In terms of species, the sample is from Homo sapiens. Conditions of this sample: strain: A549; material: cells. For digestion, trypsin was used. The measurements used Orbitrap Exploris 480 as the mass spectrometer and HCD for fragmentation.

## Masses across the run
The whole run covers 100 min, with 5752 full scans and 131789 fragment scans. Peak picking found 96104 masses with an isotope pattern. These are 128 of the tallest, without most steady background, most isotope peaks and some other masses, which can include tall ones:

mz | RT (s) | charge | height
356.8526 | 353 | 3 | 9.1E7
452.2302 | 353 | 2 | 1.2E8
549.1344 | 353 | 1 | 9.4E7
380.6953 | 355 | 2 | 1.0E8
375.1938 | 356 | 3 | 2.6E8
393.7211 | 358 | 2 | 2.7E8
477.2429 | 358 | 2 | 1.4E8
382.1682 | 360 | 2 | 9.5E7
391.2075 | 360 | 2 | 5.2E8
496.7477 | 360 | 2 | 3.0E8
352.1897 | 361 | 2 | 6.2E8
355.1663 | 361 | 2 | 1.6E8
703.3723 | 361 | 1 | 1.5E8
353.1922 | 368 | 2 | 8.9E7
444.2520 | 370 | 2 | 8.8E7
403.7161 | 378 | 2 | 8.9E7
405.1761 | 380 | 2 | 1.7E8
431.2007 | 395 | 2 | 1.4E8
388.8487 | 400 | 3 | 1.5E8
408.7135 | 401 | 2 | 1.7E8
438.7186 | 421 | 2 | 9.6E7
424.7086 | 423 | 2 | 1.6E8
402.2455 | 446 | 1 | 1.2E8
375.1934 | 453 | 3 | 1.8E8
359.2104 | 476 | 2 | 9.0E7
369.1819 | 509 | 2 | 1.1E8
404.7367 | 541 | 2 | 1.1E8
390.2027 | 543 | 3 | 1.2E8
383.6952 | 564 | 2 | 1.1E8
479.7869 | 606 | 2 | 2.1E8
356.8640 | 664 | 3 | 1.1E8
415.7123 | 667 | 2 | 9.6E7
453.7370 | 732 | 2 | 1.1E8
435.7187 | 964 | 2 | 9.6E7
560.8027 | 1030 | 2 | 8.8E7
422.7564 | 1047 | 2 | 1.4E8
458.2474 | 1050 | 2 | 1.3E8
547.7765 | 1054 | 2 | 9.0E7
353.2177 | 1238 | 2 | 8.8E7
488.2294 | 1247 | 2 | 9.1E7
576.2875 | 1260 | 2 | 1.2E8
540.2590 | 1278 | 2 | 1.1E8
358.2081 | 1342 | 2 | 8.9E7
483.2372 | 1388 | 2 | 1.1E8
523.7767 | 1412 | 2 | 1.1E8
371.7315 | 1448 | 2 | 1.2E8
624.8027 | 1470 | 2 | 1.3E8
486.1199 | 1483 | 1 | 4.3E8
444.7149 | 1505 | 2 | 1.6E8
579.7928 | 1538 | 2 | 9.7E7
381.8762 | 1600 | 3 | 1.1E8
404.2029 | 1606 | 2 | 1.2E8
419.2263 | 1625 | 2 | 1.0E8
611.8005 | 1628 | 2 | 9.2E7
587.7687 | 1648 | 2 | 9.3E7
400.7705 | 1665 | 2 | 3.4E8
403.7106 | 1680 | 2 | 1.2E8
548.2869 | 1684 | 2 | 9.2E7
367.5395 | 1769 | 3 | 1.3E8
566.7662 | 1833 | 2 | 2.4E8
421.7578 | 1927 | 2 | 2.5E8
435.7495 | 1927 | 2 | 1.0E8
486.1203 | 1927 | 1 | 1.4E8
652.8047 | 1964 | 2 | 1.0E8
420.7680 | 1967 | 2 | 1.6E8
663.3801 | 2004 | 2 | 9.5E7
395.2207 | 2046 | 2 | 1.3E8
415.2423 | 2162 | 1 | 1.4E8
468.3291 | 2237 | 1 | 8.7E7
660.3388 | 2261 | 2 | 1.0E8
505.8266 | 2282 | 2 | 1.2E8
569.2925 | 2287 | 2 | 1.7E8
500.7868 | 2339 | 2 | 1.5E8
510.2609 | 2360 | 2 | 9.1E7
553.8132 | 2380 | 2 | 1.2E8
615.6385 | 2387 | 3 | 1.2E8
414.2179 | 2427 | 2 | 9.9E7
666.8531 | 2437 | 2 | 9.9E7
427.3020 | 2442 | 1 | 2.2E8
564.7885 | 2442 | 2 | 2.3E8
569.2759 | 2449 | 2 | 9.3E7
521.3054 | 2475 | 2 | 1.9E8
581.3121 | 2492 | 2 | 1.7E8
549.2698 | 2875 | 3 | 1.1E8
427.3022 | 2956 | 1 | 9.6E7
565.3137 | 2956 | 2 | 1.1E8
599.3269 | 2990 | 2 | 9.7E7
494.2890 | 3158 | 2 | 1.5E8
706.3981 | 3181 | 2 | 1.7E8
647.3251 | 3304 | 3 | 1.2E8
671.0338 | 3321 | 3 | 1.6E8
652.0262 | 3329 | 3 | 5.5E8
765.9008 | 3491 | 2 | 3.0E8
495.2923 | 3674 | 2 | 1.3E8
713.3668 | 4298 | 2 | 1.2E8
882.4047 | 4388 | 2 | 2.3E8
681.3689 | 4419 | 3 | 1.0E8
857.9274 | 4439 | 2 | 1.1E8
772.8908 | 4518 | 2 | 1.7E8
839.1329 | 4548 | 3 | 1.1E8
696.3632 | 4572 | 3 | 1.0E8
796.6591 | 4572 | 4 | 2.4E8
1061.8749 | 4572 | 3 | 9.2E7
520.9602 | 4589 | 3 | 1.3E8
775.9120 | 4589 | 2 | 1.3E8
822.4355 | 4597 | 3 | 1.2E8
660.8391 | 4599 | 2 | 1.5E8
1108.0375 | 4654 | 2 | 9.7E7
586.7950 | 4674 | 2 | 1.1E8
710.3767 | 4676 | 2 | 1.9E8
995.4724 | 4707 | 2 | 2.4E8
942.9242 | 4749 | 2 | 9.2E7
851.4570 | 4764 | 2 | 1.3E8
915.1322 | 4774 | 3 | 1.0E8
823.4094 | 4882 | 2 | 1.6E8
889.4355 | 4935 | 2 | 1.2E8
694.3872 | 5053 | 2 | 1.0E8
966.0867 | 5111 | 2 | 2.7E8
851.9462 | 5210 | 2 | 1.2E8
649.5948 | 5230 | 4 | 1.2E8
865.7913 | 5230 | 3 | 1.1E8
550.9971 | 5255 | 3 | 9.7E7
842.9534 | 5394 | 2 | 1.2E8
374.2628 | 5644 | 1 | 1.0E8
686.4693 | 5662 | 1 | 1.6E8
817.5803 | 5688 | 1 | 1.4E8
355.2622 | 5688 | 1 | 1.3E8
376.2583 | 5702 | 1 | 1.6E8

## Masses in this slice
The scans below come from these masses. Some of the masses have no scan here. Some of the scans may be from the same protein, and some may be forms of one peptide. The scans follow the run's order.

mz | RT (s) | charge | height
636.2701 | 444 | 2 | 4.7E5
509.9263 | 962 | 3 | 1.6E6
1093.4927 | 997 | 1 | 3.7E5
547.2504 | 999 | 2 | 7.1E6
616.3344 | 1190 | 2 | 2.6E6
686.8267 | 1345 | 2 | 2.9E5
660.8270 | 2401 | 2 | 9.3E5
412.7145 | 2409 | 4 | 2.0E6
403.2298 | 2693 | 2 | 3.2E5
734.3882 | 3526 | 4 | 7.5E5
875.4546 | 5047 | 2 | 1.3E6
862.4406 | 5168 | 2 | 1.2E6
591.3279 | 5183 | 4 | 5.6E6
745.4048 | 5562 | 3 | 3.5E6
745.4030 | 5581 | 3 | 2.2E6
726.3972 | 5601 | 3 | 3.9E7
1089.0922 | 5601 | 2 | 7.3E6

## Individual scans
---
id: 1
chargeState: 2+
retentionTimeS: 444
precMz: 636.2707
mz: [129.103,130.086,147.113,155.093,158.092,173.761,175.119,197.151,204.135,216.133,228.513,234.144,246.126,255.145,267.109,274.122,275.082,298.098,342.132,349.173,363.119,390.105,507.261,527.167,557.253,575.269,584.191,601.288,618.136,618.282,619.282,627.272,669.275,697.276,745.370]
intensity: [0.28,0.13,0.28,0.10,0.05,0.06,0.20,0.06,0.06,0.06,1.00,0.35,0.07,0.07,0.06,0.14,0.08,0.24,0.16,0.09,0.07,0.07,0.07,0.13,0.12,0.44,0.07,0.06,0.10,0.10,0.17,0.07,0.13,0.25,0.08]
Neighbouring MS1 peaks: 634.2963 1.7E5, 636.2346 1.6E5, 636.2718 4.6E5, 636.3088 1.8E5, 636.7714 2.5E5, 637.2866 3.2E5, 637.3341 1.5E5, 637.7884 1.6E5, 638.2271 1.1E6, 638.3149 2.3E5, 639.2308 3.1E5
Assignment: HC[Carbamidomethyl]NN[Deamidated]GIPEDSK
Probability: 95%
Source protein: Protein Niban 2 (NIBAN2, Q96TA1)
Labelled peaks: 147.113 y1, 234.144 y2, 349.173 y3, 575.269 y5, 745.370 y7, 298.098 b2, 527.167 b4, 584.191 b5, 697.276 b6, 129.103 y1-H2O, 130.086 y1-NH3, 216.133 y2-H2O, 557.253 y5-H2O, 669.275 a6, 627.272 prec-H2O 2+, 275.082 int C[Carbamidomethyl]N, 342.132 int PED

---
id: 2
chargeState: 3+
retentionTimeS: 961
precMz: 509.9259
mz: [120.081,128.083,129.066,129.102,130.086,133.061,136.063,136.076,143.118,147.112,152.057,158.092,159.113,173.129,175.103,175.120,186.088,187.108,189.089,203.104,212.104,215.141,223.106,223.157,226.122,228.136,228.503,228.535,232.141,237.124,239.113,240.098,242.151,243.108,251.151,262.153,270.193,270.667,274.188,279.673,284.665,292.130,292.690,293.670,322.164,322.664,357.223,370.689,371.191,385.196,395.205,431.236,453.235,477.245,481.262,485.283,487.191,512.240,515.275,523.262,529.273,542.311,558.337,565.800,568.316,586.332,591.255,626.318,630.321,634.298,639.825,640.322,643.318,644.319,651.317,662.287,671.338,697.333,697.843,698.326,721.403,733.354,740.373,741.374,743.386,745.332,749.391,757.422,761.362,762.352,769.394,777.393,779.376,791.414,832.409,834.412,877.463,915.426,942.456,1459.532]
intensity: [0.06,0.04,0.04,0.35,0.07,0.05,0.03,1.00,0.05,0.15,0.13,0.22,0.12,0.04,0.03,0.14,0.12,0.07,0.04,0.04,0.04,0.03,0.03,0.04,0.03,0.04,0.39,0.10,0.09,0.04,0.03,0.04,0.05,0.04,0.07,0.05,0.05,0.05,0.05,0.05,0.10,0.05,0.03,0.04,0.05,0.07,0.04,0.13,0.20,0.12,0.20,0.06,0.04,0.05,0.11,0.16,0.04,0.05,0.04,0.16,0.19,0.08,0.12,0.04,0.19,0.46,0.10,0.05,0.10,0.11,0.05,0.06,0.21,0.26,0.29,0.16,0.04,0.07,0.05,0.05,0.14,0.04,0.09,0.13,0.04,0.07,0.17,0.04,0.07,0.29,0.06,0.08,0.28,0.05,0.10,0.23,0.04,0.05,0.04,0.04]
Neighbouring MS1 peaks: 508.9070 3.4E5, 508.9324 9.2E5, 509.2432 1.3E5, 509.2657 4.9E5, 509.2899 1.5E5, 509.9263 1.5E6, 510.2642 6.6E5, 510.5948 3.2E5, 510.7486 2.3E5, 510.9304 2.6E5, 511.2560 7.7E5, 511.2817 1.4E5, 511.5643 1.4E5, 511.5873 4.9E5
Assignment: RISQTYQQQYGR
Probability: 99%
Source protein: Annexin A4 (ANXA4, P09525)
Labelled peaks: 175.120 y1, 232.141 y2, 395.205 y3, 523.262 y4, 651.317 y5, 779.376 y6, 942.456 y7, 270.193 b2, 357.223 b3, 485.283 b4, 586.332 b5, 293.670 b5 2+, 749.391 b6, 877.463 b7, 158.092 y1-NH3, 634.298 y5-NH3, 762.352 y6-NH3, 568.316 b5-H2O, 284.665 b5-H2O 2+, 639.825 b10-H2O 2+, 558.337 a5, 721.403 a6, 136.076 imm Y, 640.322 b10-H2O 2+ isotope

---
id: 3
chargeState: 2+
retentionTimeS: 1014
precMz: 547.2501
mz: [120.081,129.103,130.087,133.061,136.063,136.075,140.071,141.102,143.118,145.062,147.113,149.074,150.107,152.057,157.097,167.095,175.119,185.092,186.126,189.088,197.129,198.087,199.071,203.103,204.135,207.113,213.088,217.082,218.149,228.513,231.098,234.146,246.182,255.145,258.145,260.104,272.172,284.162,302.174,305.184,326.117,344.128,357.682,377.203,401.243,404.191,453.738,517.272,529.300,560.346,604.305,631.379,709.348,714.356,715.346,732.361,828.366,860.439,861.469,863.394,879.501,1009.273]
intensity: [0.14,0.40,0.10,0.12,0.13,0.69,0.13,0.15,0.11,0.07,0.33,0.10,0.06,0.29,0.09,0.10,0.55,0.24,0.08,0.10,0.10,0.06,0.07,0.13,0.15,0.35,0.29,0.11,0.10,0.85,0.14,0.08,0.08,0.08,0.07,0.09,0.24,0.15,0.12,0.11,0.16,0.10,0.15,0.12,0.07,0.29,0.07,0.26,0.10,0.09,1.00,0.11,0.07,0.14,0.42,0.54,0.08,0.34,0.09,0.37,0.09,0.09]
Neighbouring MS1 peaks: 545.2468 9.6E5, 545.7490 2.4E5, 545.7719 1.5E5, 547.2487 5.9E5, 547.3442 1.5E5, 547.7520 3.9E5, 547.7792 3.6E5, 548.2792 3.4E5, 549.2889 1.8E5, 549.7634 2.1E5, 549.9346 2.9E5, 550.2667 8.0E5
Assignment: ETMQSLNDR
Probability: 99%
Source protein: Keratin, type I cytoskeletal 18 (KRT18, P05783) (or a close relative)
Labelled peaks: 175.119 y1, 404.191 y3, 517.272 y4, 604.305 y5, 732.361 y6, 863.394 y7, 231.098 b2, 714.356 y6-H2O, 715.346 y6-NH3, 357.682 y6-H2O 2+, 213.088 b2-H2O, 344.128 b3-H2O, 203.103 a2

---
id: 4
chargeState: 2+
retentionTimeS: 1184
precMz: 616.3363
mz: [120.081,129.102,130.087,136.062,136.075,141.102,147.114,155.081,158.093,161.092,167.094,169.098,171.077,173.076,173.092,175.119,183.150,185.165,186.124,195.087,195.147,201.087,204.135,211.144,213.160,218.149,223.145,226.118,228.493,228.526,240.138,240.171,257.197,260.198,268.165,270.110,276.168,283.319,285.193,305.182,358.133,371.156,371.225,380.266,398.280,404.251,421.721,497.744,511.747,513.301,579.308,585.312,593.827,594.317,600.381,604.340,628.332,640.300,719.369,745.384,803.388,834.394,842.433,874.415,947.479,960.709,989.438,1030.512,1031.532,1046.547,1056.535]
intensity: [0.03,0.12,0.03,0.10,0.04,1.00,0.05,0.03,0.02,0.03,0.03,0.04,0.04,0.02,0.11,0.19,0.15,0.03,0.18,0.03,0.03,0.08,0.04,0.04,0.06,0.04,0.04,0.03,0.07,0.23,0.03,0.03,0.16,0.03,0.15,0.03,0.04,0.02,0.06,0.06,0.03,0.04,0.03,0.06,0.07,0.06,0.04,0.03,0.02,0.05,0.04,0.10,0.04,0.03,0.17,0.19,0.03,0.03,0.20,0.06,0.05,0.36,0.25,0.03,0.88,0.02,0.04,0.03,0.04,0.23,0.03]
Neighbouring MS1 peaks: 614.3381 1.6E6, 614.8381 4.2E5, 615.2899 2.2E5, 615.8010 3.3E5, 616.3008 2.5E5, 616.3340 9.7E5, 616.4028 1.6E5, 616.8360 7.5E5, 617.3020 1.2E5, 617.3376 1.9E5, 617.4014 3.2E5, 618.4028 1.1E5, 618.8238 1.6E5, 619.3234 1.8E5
Assignment: K[Carbamidomethyl]VIDDTNITR
Probability: 55%
Alternative assignments: [Carbamidomethyl]-KVIDDTNITR, 35%
Source protein: Keratin, type I cytoskeletal 18 (KRT18, P05783) (or a close relative)
Labelled peaks (first sequence): 175.119 y1, 276.168 y2, 604.340 y5, 719.369 y6, 834.394 y7, 947.479 y8, 1046.547 y9, 285.193 b2, 398.280 b3, 513.301 b4, 628.332 b5, 158.093 y1-NH3, 268.165 b2-NH3, 380.266 b3-H2O, 257.197 a2

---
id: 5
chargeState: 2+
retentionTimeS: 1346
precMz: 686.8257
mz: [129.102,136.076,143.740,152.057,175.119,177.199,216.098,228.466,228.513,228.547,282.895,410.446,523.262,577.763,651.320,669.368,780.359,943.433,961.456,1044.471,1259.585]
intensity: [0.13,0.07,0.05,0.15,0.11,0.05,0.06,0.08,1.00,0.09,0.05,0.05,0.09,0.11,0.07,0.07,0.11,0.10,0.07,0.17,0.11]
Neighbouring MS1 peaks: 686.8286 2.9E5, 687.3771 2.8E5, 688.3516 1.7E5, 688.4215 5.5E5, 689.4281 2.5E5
Against scan 2, the neutral mass is about 155.12 Da lighter. Recurring here: that scan's y1, y4 and y5.
Assignment: ISQTYQ[Deamidated]QQYGR
Probability: 95%
Source protein: Annexin A4 (ANXA4, P09525)
Labelled peaks: 175.119 y1, 523.262 y4, 651.320 y5, 780.359 y6, 943.433 y7, 1044.471 y8, 577.763 y9-H2O 2+, 136.076 imm Y

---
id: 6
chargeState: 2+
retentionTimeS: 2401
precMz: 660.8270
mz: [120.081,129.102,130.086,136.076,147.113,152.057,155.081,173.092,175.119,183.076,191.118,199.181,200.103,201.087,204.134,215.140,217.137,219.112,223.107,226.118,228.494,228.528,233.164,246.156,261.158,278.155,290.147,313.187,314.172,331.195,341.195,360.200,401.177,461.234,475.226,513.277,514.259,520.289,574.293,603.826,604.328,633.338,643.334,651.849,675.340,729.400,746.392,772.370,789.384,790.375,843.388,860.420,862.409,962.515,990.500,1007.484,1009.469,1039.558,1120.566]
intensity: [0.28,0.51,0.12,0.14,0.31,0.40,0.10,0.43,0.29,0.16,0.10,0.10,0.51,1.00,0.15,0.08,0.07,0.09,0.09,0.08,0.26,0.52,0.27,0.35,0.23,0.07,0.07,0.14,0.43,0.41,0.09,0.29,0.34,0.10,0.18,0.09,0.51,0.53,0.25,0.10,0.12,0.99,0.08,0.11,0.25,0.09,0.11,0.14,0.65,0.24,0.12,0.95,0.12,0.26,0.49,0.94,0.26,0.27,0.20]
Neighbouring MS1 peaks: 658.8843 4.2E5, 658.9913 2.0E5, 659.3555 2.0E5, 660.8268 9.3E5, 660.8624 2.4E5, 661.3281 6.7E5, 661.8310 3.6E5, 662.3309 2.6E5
Assignment: AQ[Deamidated]IFANTVDNAR
Probability: 70%
Alternative assignments: AQIFANTVDNAR with an M+1 precursor, 25%
Source protein: Keratin, type I cytoskeletal 18 (KRT18, P05783) (or a close relative)
Labelled peaks (first sequence): 175.119 y1, 246.156 y2, 360.200 y3, 475.226 y4, 574.293 y5, 675.340 y6, 789.384 y7, 860.420 y8, 1007.484 y9, 1120.566 y10, 201.087 b2, 314.172 b3, 461.234 b4, 843.388 y8-NH3, 183.076 b2-H2O, 173.092 a2, 191.118 int FA-CO, 219.112 int FA, 233.164 int IF-CO, 261.158 int IF, 120.081 imm F

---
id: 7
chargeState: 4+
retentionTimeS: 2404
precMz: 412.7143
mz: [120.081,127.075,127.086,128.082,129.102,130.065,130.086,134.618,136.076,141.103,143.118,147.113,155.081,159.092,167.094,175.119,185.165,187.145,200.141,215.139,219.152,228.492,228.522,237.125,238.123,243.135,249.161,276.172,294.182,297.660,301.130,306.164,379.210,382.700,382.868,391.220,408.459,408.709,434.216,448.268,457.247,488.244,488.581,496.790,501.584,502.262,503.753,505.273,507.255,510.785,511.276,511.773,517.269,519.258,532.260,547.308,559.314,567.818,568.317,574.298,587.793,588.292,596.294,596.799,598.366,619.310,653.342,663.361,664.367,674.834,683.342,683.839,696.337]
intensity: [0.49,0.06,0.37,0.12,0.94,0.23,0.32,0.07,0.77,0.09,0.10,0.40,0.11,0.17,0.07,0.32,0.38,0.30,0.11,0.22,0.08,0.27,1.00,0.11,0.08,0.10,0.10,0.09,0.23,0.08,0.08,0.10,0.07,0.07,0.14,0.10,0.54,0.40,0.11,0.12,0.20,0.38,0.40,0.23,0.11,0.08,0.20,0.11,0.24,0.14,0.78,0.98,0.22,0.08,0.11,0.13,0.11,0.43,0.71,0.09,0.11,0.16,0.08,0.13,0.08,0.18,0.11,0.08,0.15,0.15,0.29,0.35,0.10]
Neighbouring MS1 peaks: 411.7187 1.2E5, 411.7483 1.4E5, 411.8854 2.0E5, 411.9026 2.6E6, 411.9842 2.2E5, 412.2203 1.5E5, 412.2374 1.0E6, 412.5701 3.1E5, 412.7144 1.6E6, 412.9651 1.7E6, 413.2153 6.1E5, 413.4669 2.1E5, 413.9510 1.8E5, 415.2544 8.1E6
Assignment: KGPQVRDWSHYFK
Probability: 99%
Source protein: Keratin, type I cytoskeletal 18 (KRT18, P05783) (or a close relative)
Labelled peaks: 147.113 y1, 294.182 y2, 457.247 y3, 297.660 y4 2+, 434.216 y6 2+, 619.310 y9 2+, 683.342 y10 2+, 488.244 y11 3+, 507.255 y12 3+, 391.220 b7 2+, 596.294 b10 2+, 129.102 y1-H2O, 130.086 y1-NH3, 276.172 y2-H2O, 674.834 y10-NH3 2+, 382.700 b7-NH3 2+, 519.258 b9-NH3 2+, 587.793 b10-NH3 2+, 408.459 prec-NH3 4+, 120.081 imm F, 136.076 imm Y, 159.092 imm W, 408.709 prec-NH3 4+ isotope, 488.581 y11 3+ isotope, 683.839 y10 2+ isotope

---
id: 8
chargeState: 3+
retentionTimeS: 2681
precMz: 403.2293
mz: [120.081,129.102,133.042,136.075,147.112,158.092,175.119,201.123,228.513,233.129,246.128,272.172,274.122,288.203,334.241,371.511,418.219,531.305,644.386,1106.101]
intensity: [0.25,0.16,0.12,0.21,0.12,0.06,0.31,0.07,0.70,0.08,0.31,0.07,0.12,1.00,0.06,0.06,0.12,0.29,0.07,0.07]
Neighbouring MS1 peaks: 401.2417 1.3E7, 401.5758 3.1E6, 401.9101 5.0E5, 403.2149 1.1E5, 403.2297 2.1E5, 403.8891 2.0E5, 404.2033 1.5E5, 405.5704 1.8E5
Assignment: unidentified

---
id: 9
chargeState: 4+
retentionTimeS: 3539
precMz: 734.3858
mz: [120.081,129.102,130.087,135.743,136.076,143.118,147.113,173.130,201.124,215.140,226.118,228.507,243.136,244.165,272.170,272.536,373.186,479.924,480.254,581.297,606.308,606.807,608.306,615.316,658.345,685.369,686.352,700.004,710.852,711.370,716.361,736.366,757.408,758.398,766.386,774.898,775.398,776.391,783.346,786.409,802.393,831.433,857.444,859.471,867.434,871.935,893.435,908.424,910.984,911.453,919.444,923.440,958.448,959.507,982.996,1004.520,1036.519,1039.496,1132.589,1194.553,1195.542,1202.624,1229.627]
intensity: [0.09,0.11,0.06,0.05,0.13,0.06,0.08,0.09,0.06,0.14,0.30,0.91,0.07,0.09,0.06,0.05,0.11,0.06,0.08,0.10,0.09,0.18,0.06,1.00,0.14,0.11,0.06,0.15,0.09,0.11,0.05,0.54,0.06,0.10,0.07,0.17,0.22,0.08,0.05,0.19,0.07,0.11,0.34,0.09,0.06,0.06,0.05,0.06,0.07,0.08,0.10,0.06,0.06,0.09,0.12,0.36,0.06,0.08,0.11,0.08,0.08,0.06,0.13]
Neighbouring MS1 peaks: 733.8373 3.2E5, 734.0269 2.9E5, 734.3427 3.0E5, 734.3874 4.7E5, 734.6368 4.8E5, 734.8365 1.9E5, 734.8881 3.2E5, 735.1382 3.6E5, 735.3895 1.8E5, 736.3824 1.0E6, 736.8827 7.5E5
Assignment: KNHEEEVK[Carbamidomethyl]GLQAQIASSGLTVEVDAPK
Probability: 15%
Alternative assignments: KNH[Carbamidomethyl]EEEVKGLQAQIASSGLTVEVDAPK, 10%; KNHEEE[Carbamidomethyl]VKGLQAQIASSGLTVEVDAPK, 5%; KNHE[Carbamidomethyl]EEVKGLQAQIASSGLTVEVDAPK, 5%; other, 65%
Source protein: Keratin, type I cytoskeletal 18 (KRT18, P05783) (or a close relative), if the peptide is right
Labelled peaks (first sequence): 147.113 y1, 244.165 y2, 658.345 y6, 757.408 y7, 1202.624 y12, 857.444 y17 2+, 710.852 b12 2+, 774.898 b13 2+, 831.433 b14 2+, 129.102 y1-H2O, 130.087 y1-NH3, 685.369 y14-NH3 2+, 226.118 b2-NH3, 766.386 b13-NH3 2+, 775.398 b13 2+ isotope

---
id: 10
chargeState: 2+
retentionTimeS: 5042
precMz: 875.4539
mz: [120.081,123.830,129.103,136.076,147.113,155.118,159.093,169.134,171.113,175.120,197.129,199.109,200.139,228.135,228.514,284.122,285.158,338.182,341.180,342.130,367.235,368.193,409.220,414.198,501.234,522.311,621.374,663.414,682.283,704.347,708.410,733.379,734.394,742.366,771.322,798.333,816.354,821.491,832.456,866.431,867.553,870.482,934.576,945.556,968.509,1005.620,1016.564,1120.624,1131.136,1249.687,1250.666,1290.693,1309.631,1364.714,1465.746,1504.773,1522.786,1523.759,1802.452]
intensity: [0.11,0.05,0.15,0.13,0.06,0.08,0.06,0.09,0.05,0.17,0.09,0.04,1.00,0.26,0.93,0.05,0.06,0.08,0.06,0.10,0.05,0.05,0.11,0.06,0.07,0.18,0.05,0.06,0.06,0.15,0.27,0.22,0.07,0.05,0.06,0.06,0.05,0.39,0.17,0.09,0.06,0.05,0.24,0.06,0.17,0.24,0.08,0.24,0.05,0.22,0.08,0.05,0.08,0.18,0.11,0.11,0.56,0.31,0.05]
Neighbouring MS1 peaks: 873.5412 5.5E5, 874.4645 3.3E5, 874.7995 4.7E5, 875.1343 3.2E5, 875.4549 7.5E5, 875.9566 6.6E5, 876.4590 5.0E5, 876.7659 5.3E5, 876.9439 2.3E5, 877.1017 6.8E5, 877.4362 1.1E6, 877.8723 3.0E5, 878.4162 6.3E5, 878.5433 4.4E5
Assignment: [Carbamidomethyl]-GLGTDEDAIISVLAYR
Probability: 65%
Alternative assignments: other, 35%
Source protein: Annexin A4 (ANXA4, P09525), if the peptide is right
Labelled peaks: 175.120 y1, 338.182 y2, 409.220 y3, 522.311 y4, 621.374 y5, 708.410 y6, 821.491 y7, 934.576 y8, 1005.620 y9, 1120.624 y10, 1249.687 y11, 1364.714 y12, 1465.746 y13, 733.379 y13 2+, 1522.786 y14, 228.135 b2, 285.158 b3, 501.234 b5, 1504.773 y14-H2O, 368.193 b4-H2O, 798.333 b8-H2O, 200.139 a2, 171.113 int LG, 136.076 imm Y

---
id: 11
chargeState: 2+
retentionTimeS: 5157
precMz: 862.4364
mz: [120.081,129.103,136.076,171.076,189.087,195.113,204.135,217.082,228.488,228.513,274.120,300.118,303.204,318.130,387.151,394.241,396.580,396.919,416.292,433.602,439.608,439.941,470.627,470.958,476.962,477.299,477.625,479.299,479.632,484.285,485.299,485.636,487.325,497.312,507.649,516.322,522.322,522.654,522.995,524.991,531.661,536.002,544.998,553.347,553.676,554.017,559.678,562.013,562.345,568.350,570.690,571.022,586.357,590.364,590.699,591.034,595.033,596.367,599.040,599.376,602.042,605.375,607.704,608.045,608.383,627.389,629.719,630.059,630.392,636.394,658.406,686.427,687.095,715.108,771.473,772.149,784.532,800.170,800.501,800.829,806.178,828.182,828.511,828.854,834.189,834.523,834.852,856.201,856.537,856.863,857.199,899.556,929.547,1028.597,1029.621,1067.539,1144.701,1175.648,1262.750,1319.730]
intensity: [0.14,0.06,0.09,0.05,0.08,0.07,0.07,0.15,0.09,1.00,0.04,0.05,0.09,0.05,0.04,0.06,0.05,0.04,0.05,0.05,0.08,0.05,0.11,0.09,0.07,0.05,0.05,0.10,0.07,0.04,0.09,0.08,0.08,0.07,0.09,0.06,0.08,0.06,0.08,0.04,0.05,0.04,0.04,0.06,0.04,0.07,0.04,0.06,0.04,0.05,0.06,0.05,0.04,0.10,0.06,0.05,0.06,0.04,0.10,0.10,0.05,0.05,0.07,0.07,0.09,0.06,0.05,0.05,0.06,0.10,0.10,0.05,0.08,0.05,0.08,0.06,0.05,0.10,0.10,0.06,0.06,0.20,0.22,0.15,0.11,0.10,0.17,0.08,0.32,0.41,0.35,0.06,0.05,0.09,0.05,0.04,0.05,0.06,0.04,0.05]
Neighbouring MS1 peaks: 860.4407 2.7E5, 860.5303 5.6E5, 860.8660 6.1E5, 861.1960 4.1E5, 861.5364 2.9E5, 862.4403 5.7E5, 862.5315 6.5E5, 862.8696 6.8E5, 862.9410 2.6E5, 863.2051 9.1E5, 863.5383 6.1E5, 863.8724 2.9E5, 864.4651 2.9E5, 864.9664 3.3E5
Assignment: none found

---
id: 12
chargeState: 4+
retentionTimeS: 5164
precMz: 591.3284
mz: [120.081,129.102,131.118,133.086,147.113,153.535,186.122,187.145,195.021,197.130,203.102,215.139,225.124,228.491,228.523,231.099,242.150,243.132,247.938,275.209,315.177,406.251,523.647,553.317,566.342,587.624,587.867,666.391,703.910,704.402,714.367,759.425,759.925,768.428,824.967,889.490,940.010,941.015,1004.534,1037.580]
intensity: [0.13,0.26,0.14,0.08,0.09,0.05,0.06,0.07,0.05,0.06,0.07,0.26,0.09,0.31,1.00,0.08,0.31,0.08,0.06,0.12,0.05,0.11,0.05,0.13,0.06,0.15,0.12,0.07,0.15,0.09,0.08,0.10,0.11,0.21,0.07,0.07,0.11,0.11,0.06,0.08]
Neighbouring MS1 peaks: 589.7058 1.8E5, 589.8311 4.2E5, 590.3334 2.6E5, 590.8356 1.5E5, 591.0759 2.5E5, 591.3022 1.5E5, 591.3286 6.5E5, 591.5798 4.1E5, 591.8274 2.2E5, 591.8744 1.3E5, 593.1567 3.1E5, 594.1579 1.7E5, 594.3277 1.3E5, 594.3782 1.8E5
Assignment: LQLETEIEALK[Carbamidomethyl]EELLFMKK
Probability: 65%
Alternative assignments: other, 35%
Source protein: Keratin, type I cytoskeletal 18 (KRT18, P05783) (or a close relative), if the peptide is right
Labelled peaks: 147.113 y1, 275.209 y2, 406.251 y3, 553.317 y4, 666.391 y5, 1037.580 y8, 703.910 y11 2+, 768.428 y12 2+, 824.967 y13 2+, 889.490 y14 2+, 940.010 y15 2+, 1004.534 y16 2+, 242.150 b2, 714.367 b6, 129.102 y1-H2O, 759.425 y12-H2O 2+, 759.925 y12-NH3 2+, 225.124 b2-NH3, 120.081 imm F

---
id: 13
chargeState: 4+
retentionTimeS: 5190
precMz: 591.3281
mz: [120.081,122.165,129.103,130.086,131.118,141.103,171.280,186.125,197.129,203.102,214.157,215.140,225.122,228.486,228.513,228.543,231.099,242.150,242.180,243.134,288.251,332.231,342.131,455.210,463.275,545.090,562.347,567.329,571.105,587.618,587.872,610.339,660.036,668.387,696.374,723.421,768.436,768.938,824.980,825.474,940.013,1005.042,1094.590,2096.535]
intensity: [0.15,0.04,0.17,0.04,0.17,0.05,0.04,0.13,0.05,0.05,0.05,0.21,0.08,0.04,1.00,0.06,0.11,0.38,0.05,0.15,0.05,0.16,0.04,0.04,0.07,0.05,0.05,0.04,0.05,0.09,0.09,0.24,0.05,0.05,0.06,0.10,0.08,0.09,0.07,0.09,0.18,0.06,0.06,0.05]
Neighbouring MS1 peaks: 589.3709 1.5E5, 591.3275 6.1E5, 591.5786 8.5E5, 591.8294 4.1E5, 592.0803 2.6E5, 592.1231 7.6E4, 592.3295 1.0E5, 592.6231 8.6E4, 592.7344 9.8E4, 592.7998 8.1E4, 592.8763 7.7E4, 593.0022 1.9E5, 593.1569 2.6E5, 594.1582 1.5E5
Assignment: LQLETEIEALKEELLFMK[Carbamidomethyl]K
Probability: 70%
Alternative assignments: other, 30%
Source protein: Keratin, type I cytoskeletal 18 (KRT18, P05783) (or a close relative), if the peptide is right
Labelled peaks: 332.231 y2, 463.275 y3, 610.339 y4, 723.421 y5, 1094.590 y8, 668.387 y10 2+, 768.436 y12 2+, 824.980 y13 2+, 940.013 y15 2+, 242.150 b2, 129.103 y1-H2O, 130.086 y1-NH3, 225.122 b2-NH3, 214.157 a2, 120.081 imm F, 768.938 y12 2+ isotope, 825.474 y13 2+ isotope

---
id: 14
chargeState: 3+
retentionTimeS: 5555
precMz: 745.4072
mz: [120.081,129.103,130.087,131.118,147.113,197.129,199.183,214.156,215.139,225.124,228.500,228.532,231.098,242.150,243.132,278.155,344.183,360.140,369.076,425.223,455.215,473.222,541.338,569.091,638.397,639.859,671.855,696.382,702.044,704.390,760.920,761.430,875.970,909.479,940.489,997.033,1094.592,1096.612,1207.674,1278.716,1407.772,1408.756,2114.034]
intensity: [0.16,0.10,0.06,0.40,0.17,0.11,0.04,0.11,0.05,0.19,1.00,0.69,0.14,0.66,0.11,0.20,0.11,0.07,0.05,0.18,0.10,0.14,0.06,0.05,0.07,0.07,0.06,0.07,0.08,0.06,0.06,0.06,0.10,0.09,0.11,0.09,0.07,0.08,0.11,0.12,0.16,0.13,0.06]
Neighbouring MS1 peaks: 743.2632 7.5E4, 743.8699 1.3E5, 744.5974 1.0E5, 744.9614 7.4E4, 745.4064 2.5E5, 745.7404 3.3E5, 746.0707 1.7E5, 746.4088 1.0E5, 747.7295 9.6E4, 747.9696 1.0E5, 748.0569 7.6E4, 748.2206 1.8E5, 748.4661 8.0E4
Assignment: LQLETEIEALK[Carbamidomethyl]EELLFMK
Probability: 85%
Alternative assignments: other, 15%
Source protein: Keratin, type I cytoskeletal 18 (KRT18, P05783) (or a close relative)
Labelled peaks: 147.113 y1, 278.155 y2, 425.223 y3, 909.479 y7, 1094.592 y8, 1207.674 y9, 1278.716 y10, 639.859 y10 2+, 1407.772 y11, 704.390 y11 2+, 760.920 y12 2+, 875.970 y14 2+, 940.489 y15 2+, 997.033 y16 2+, 242.150 b2, 129.103 y1-H2O, 130.087 y1-NH3, 225.124 b2-NH3, 214.156 a2, 215.139 int LE-CO, 231.098 int ET, 243.132 int LE, 344.183 int LET, 360.140 int ETE, 473.222 int LETE, 120.081 imm F

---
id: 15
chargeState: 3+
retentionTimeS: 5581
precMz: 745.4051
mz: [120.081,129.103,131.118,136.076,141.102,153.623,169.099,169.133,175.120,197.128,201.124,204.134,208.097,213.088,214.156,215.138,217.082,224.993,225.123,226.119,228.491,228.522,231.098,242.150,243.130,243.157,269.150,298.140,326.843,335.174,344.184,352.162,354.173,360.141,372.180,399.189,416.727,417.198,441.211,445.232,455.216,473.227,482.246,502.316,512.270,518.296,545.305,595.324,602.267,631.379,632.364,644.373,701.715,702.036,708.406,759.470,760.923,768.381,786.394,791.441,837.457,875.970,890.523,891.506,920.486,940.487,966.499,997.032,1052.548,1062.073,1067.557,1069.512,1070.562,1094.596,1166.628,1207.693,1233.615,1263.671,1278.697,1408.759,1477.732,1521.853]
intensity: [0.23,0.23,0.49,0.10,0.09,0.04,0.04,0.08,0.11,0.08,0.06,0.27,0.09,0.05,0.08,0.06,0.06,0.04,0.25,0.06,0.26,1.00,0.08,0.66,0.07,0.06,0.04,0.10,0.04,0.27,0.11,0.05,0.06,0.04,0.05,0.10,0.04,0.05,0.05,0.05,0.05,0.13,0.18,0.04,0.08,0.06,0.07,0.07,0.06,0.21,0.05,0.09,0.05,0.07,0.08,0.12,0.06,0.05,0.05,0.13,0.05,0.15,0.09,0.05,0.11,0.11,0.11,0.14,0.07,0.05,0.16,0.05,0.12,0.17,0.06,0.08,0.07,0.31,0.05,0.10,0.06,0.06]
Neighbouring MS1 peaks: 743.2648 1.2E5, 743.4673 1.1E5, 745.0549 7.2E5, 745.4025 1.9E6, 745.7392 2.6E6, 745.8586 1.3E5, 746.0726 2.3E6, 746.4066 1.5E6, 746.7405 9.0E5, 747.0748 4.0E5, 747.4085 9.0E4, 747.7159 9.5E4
Assignment: LQLETEIEALKEELLFM[Carbamidomethyl]K
Probability: 40%
Alternative assignments: LQLETEIEALKEELLFMK[Carbamidomethyl], 35%; other, 25%
Source protein: Keratin, type I cytoskeletal 18 (KRT18, P05783) (or a close relative), if the peptide is right
Labelled peaks (first sequence): 335.174 y2, 482.246 y3, 595.324 y4, 708.406 y5, 837.457 y6, 966.499 y7, 1094.596 y8, 1207.693 y9, 1278.697 y10, 760.923 y12 2+, 875.970 y14 2+, 940.487 y15 2+, 997.032 y16 2+, 242.150 b2, 129.103 y1-H2O, 1052.548 y17-NH3 2+, 225.123 b2-NH3, 214.156 a2, 344.184 int LET, 360.141 int ETE, 473.227 int LETE, 120.081 imm F

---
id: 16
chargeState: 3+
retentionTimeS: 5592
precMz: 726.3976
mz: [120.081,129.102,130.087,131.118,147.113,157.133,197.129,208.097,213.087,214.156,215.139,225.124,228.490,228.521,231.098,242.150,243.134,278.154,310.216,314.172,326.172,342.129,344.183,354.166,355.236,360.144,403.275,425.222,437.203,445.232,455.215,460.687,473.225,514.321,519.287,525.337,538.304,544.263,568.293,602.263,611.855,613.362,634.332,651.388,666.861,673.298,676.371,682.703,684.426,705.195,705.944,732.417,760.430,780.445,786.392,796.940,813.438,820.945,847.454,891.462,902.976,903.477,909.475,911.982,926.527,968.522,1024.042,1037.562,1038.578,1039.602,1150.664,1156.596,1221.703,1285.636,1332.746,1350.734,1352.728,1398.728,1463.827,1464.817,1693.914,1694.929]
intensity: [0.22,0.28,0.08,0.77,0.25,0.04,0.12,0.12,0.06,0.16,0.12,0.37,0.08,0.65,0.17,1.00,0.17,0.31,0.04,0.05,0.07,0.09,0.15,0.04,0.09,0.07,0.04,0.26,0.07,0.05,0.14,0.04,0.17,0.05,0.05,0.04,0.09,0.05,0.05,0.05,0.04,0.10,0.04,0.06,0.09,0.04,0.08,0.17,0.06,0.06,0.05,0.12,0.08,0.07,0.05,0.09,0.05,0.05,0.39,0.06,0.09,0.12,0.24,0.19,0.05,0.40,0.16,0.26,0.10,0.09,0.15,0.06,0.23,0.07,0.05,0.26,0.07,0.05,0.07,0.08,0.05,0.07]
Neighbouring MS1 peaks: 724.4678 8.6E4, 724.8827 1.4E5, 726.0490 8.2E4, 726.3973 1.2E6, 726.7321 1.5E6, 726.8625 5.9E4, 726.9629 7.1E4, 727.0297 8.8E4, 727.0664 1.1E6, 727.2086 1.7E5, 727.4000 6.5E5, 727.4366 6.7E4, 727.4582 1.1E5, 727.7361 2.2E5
Against scan 14, the neutral mass is about 57.03 Da lighter. The peaks in common include scan 14's b2, y1, y2, y3 and y7. Moved by the same mass, divided by the ion's charge: that scan's y8 to 1037.562, y9 to 1150.664, y10 to 1221.703, y11 to 1350.734, y12 2+ to 732.417.
Assignment: LQLETEIEALKEELLFMK
Probability: 99%
Source protein: Keratin, type I cytoskeletal 18 (KRT18, P05783) (or a close relative)
Labelled peaks: 147.113 y1, 278.154 y2, 425.222 y3, 538.304 y4, 651.388 y5, 780.445 y6, 909.475 y7, 1037.562 y8, 519.287 y8 2+, 1150.664 y9, 1221.703 y10, 1350.734 y11, 1463.827 y12, 732.417 y12 2+, 796.940 y13 2+, 1693.914 y14, 847.454 y14 2+, 911.982 y15 2+, 968.522 y16 2+, 242.150 b2, 355.236 b3, 129.102 y1-H2O, 130.087 y1-NH3, 891.462 y7-H2O, 1332.746 y11-H2O, 666.861 y11-H2O 2+, 902.976 y15-H2O 2+, 903.477 y15-NH3 2+, 1024.042 y17-NH3 2+, 225.124 b2-NH3, 568.293 b5-NH3, 214.156 a2, 213.087 int ET-H2O, 215.139 int LE-CO, 231.098 int ET, 243.134 int LE, 314.172 int IEA, 326.172 int LET-H2O, 342.129 int ETE-H2O, 344.183 int LET, 360.144 int ETE, 473.225 int LETE, 120.081 imm F, 1694.929 y14 isotope

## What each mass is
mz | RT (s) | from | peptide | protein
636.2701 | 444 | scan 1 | HC[Carbamidomethyl]NN[Deamidated]GIPEDSK | NIBAN2
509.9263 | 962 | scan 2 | RISQTYQQQYGR | ANXA4
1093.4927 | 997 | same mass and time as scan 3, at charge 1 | ETMQSLNDR | KRT18 (or a close relative)
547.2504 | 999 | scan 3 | ETMQSLNDR | KRT18 (or a close relative)
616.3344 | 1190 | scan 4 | K[Carbamidomethyl]VIDDTNITR (site uncertain) | KRT18 (or a close relative)
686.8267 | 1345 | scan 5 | ISQTYQ[Deamidated]QQYGR | ANXA4
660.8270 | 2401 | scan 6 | AQ[Deamidated]IFANTVDNAR (uncertain) | KRT18 (or a close relative)
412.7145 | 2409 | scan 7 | KGPQVRDWSHYFK | KRT18 (or a close relative)
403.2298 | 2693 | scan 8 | unknown | -
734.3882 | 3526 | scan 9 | KNHEEEVK[Carbamidomethyl]GLQAQIASSGLTVEVDAPK (only a guess) | KRT18 (or a close relative), if the peptide is right
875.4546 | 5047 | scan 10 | [Carbamidomethyl]-GLGTDEDAIISVLAYR (uncertain) | ANXA4, if the peptide is right
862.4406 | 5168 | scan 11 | unknown | -
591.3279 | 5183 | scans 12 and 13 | LQLETEIEALKEELLFMK[Carbamidomethyl]K (uncertain) | KRT18 (or a close relative), if the peptide is right
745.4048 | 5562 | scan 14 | LQLETEIEALK[Carbamidomethyl]EELLFMK | KRT18 (or a close relative)
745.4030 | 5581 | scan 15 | LQLETEIEALKEELLFM[Carbamidomethyl]K (only a guess) | KRT18 (or a close relative), if the peptide is right
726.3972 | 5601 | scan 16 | LQLETEIEALKEELLFMK | KRT18 (or a close relative)
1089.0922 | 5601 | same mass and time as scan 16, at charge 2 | LQLETEIEALKEELLFMK | KRT18 (or a close relative)

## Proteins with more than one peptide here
- Scans 2 and 5: 2 peptides of Annexin A4 (ANXA4, P09525). These scans cover residues 123-134 of its 319 residues. Scan 10 may belong here too.
- Scans 3, 4, 6, 7, 14 and 16: 5 peptides of Keratin, type I cytoskeletal 18 (KRT18, P05783). These scans cover residues 82-90, 119-131, 138-149 and 187-214 of its 430 residues. 1 of the peptides could also come from a close relative. Scans 9, 12, 13 and 15 may belong here too.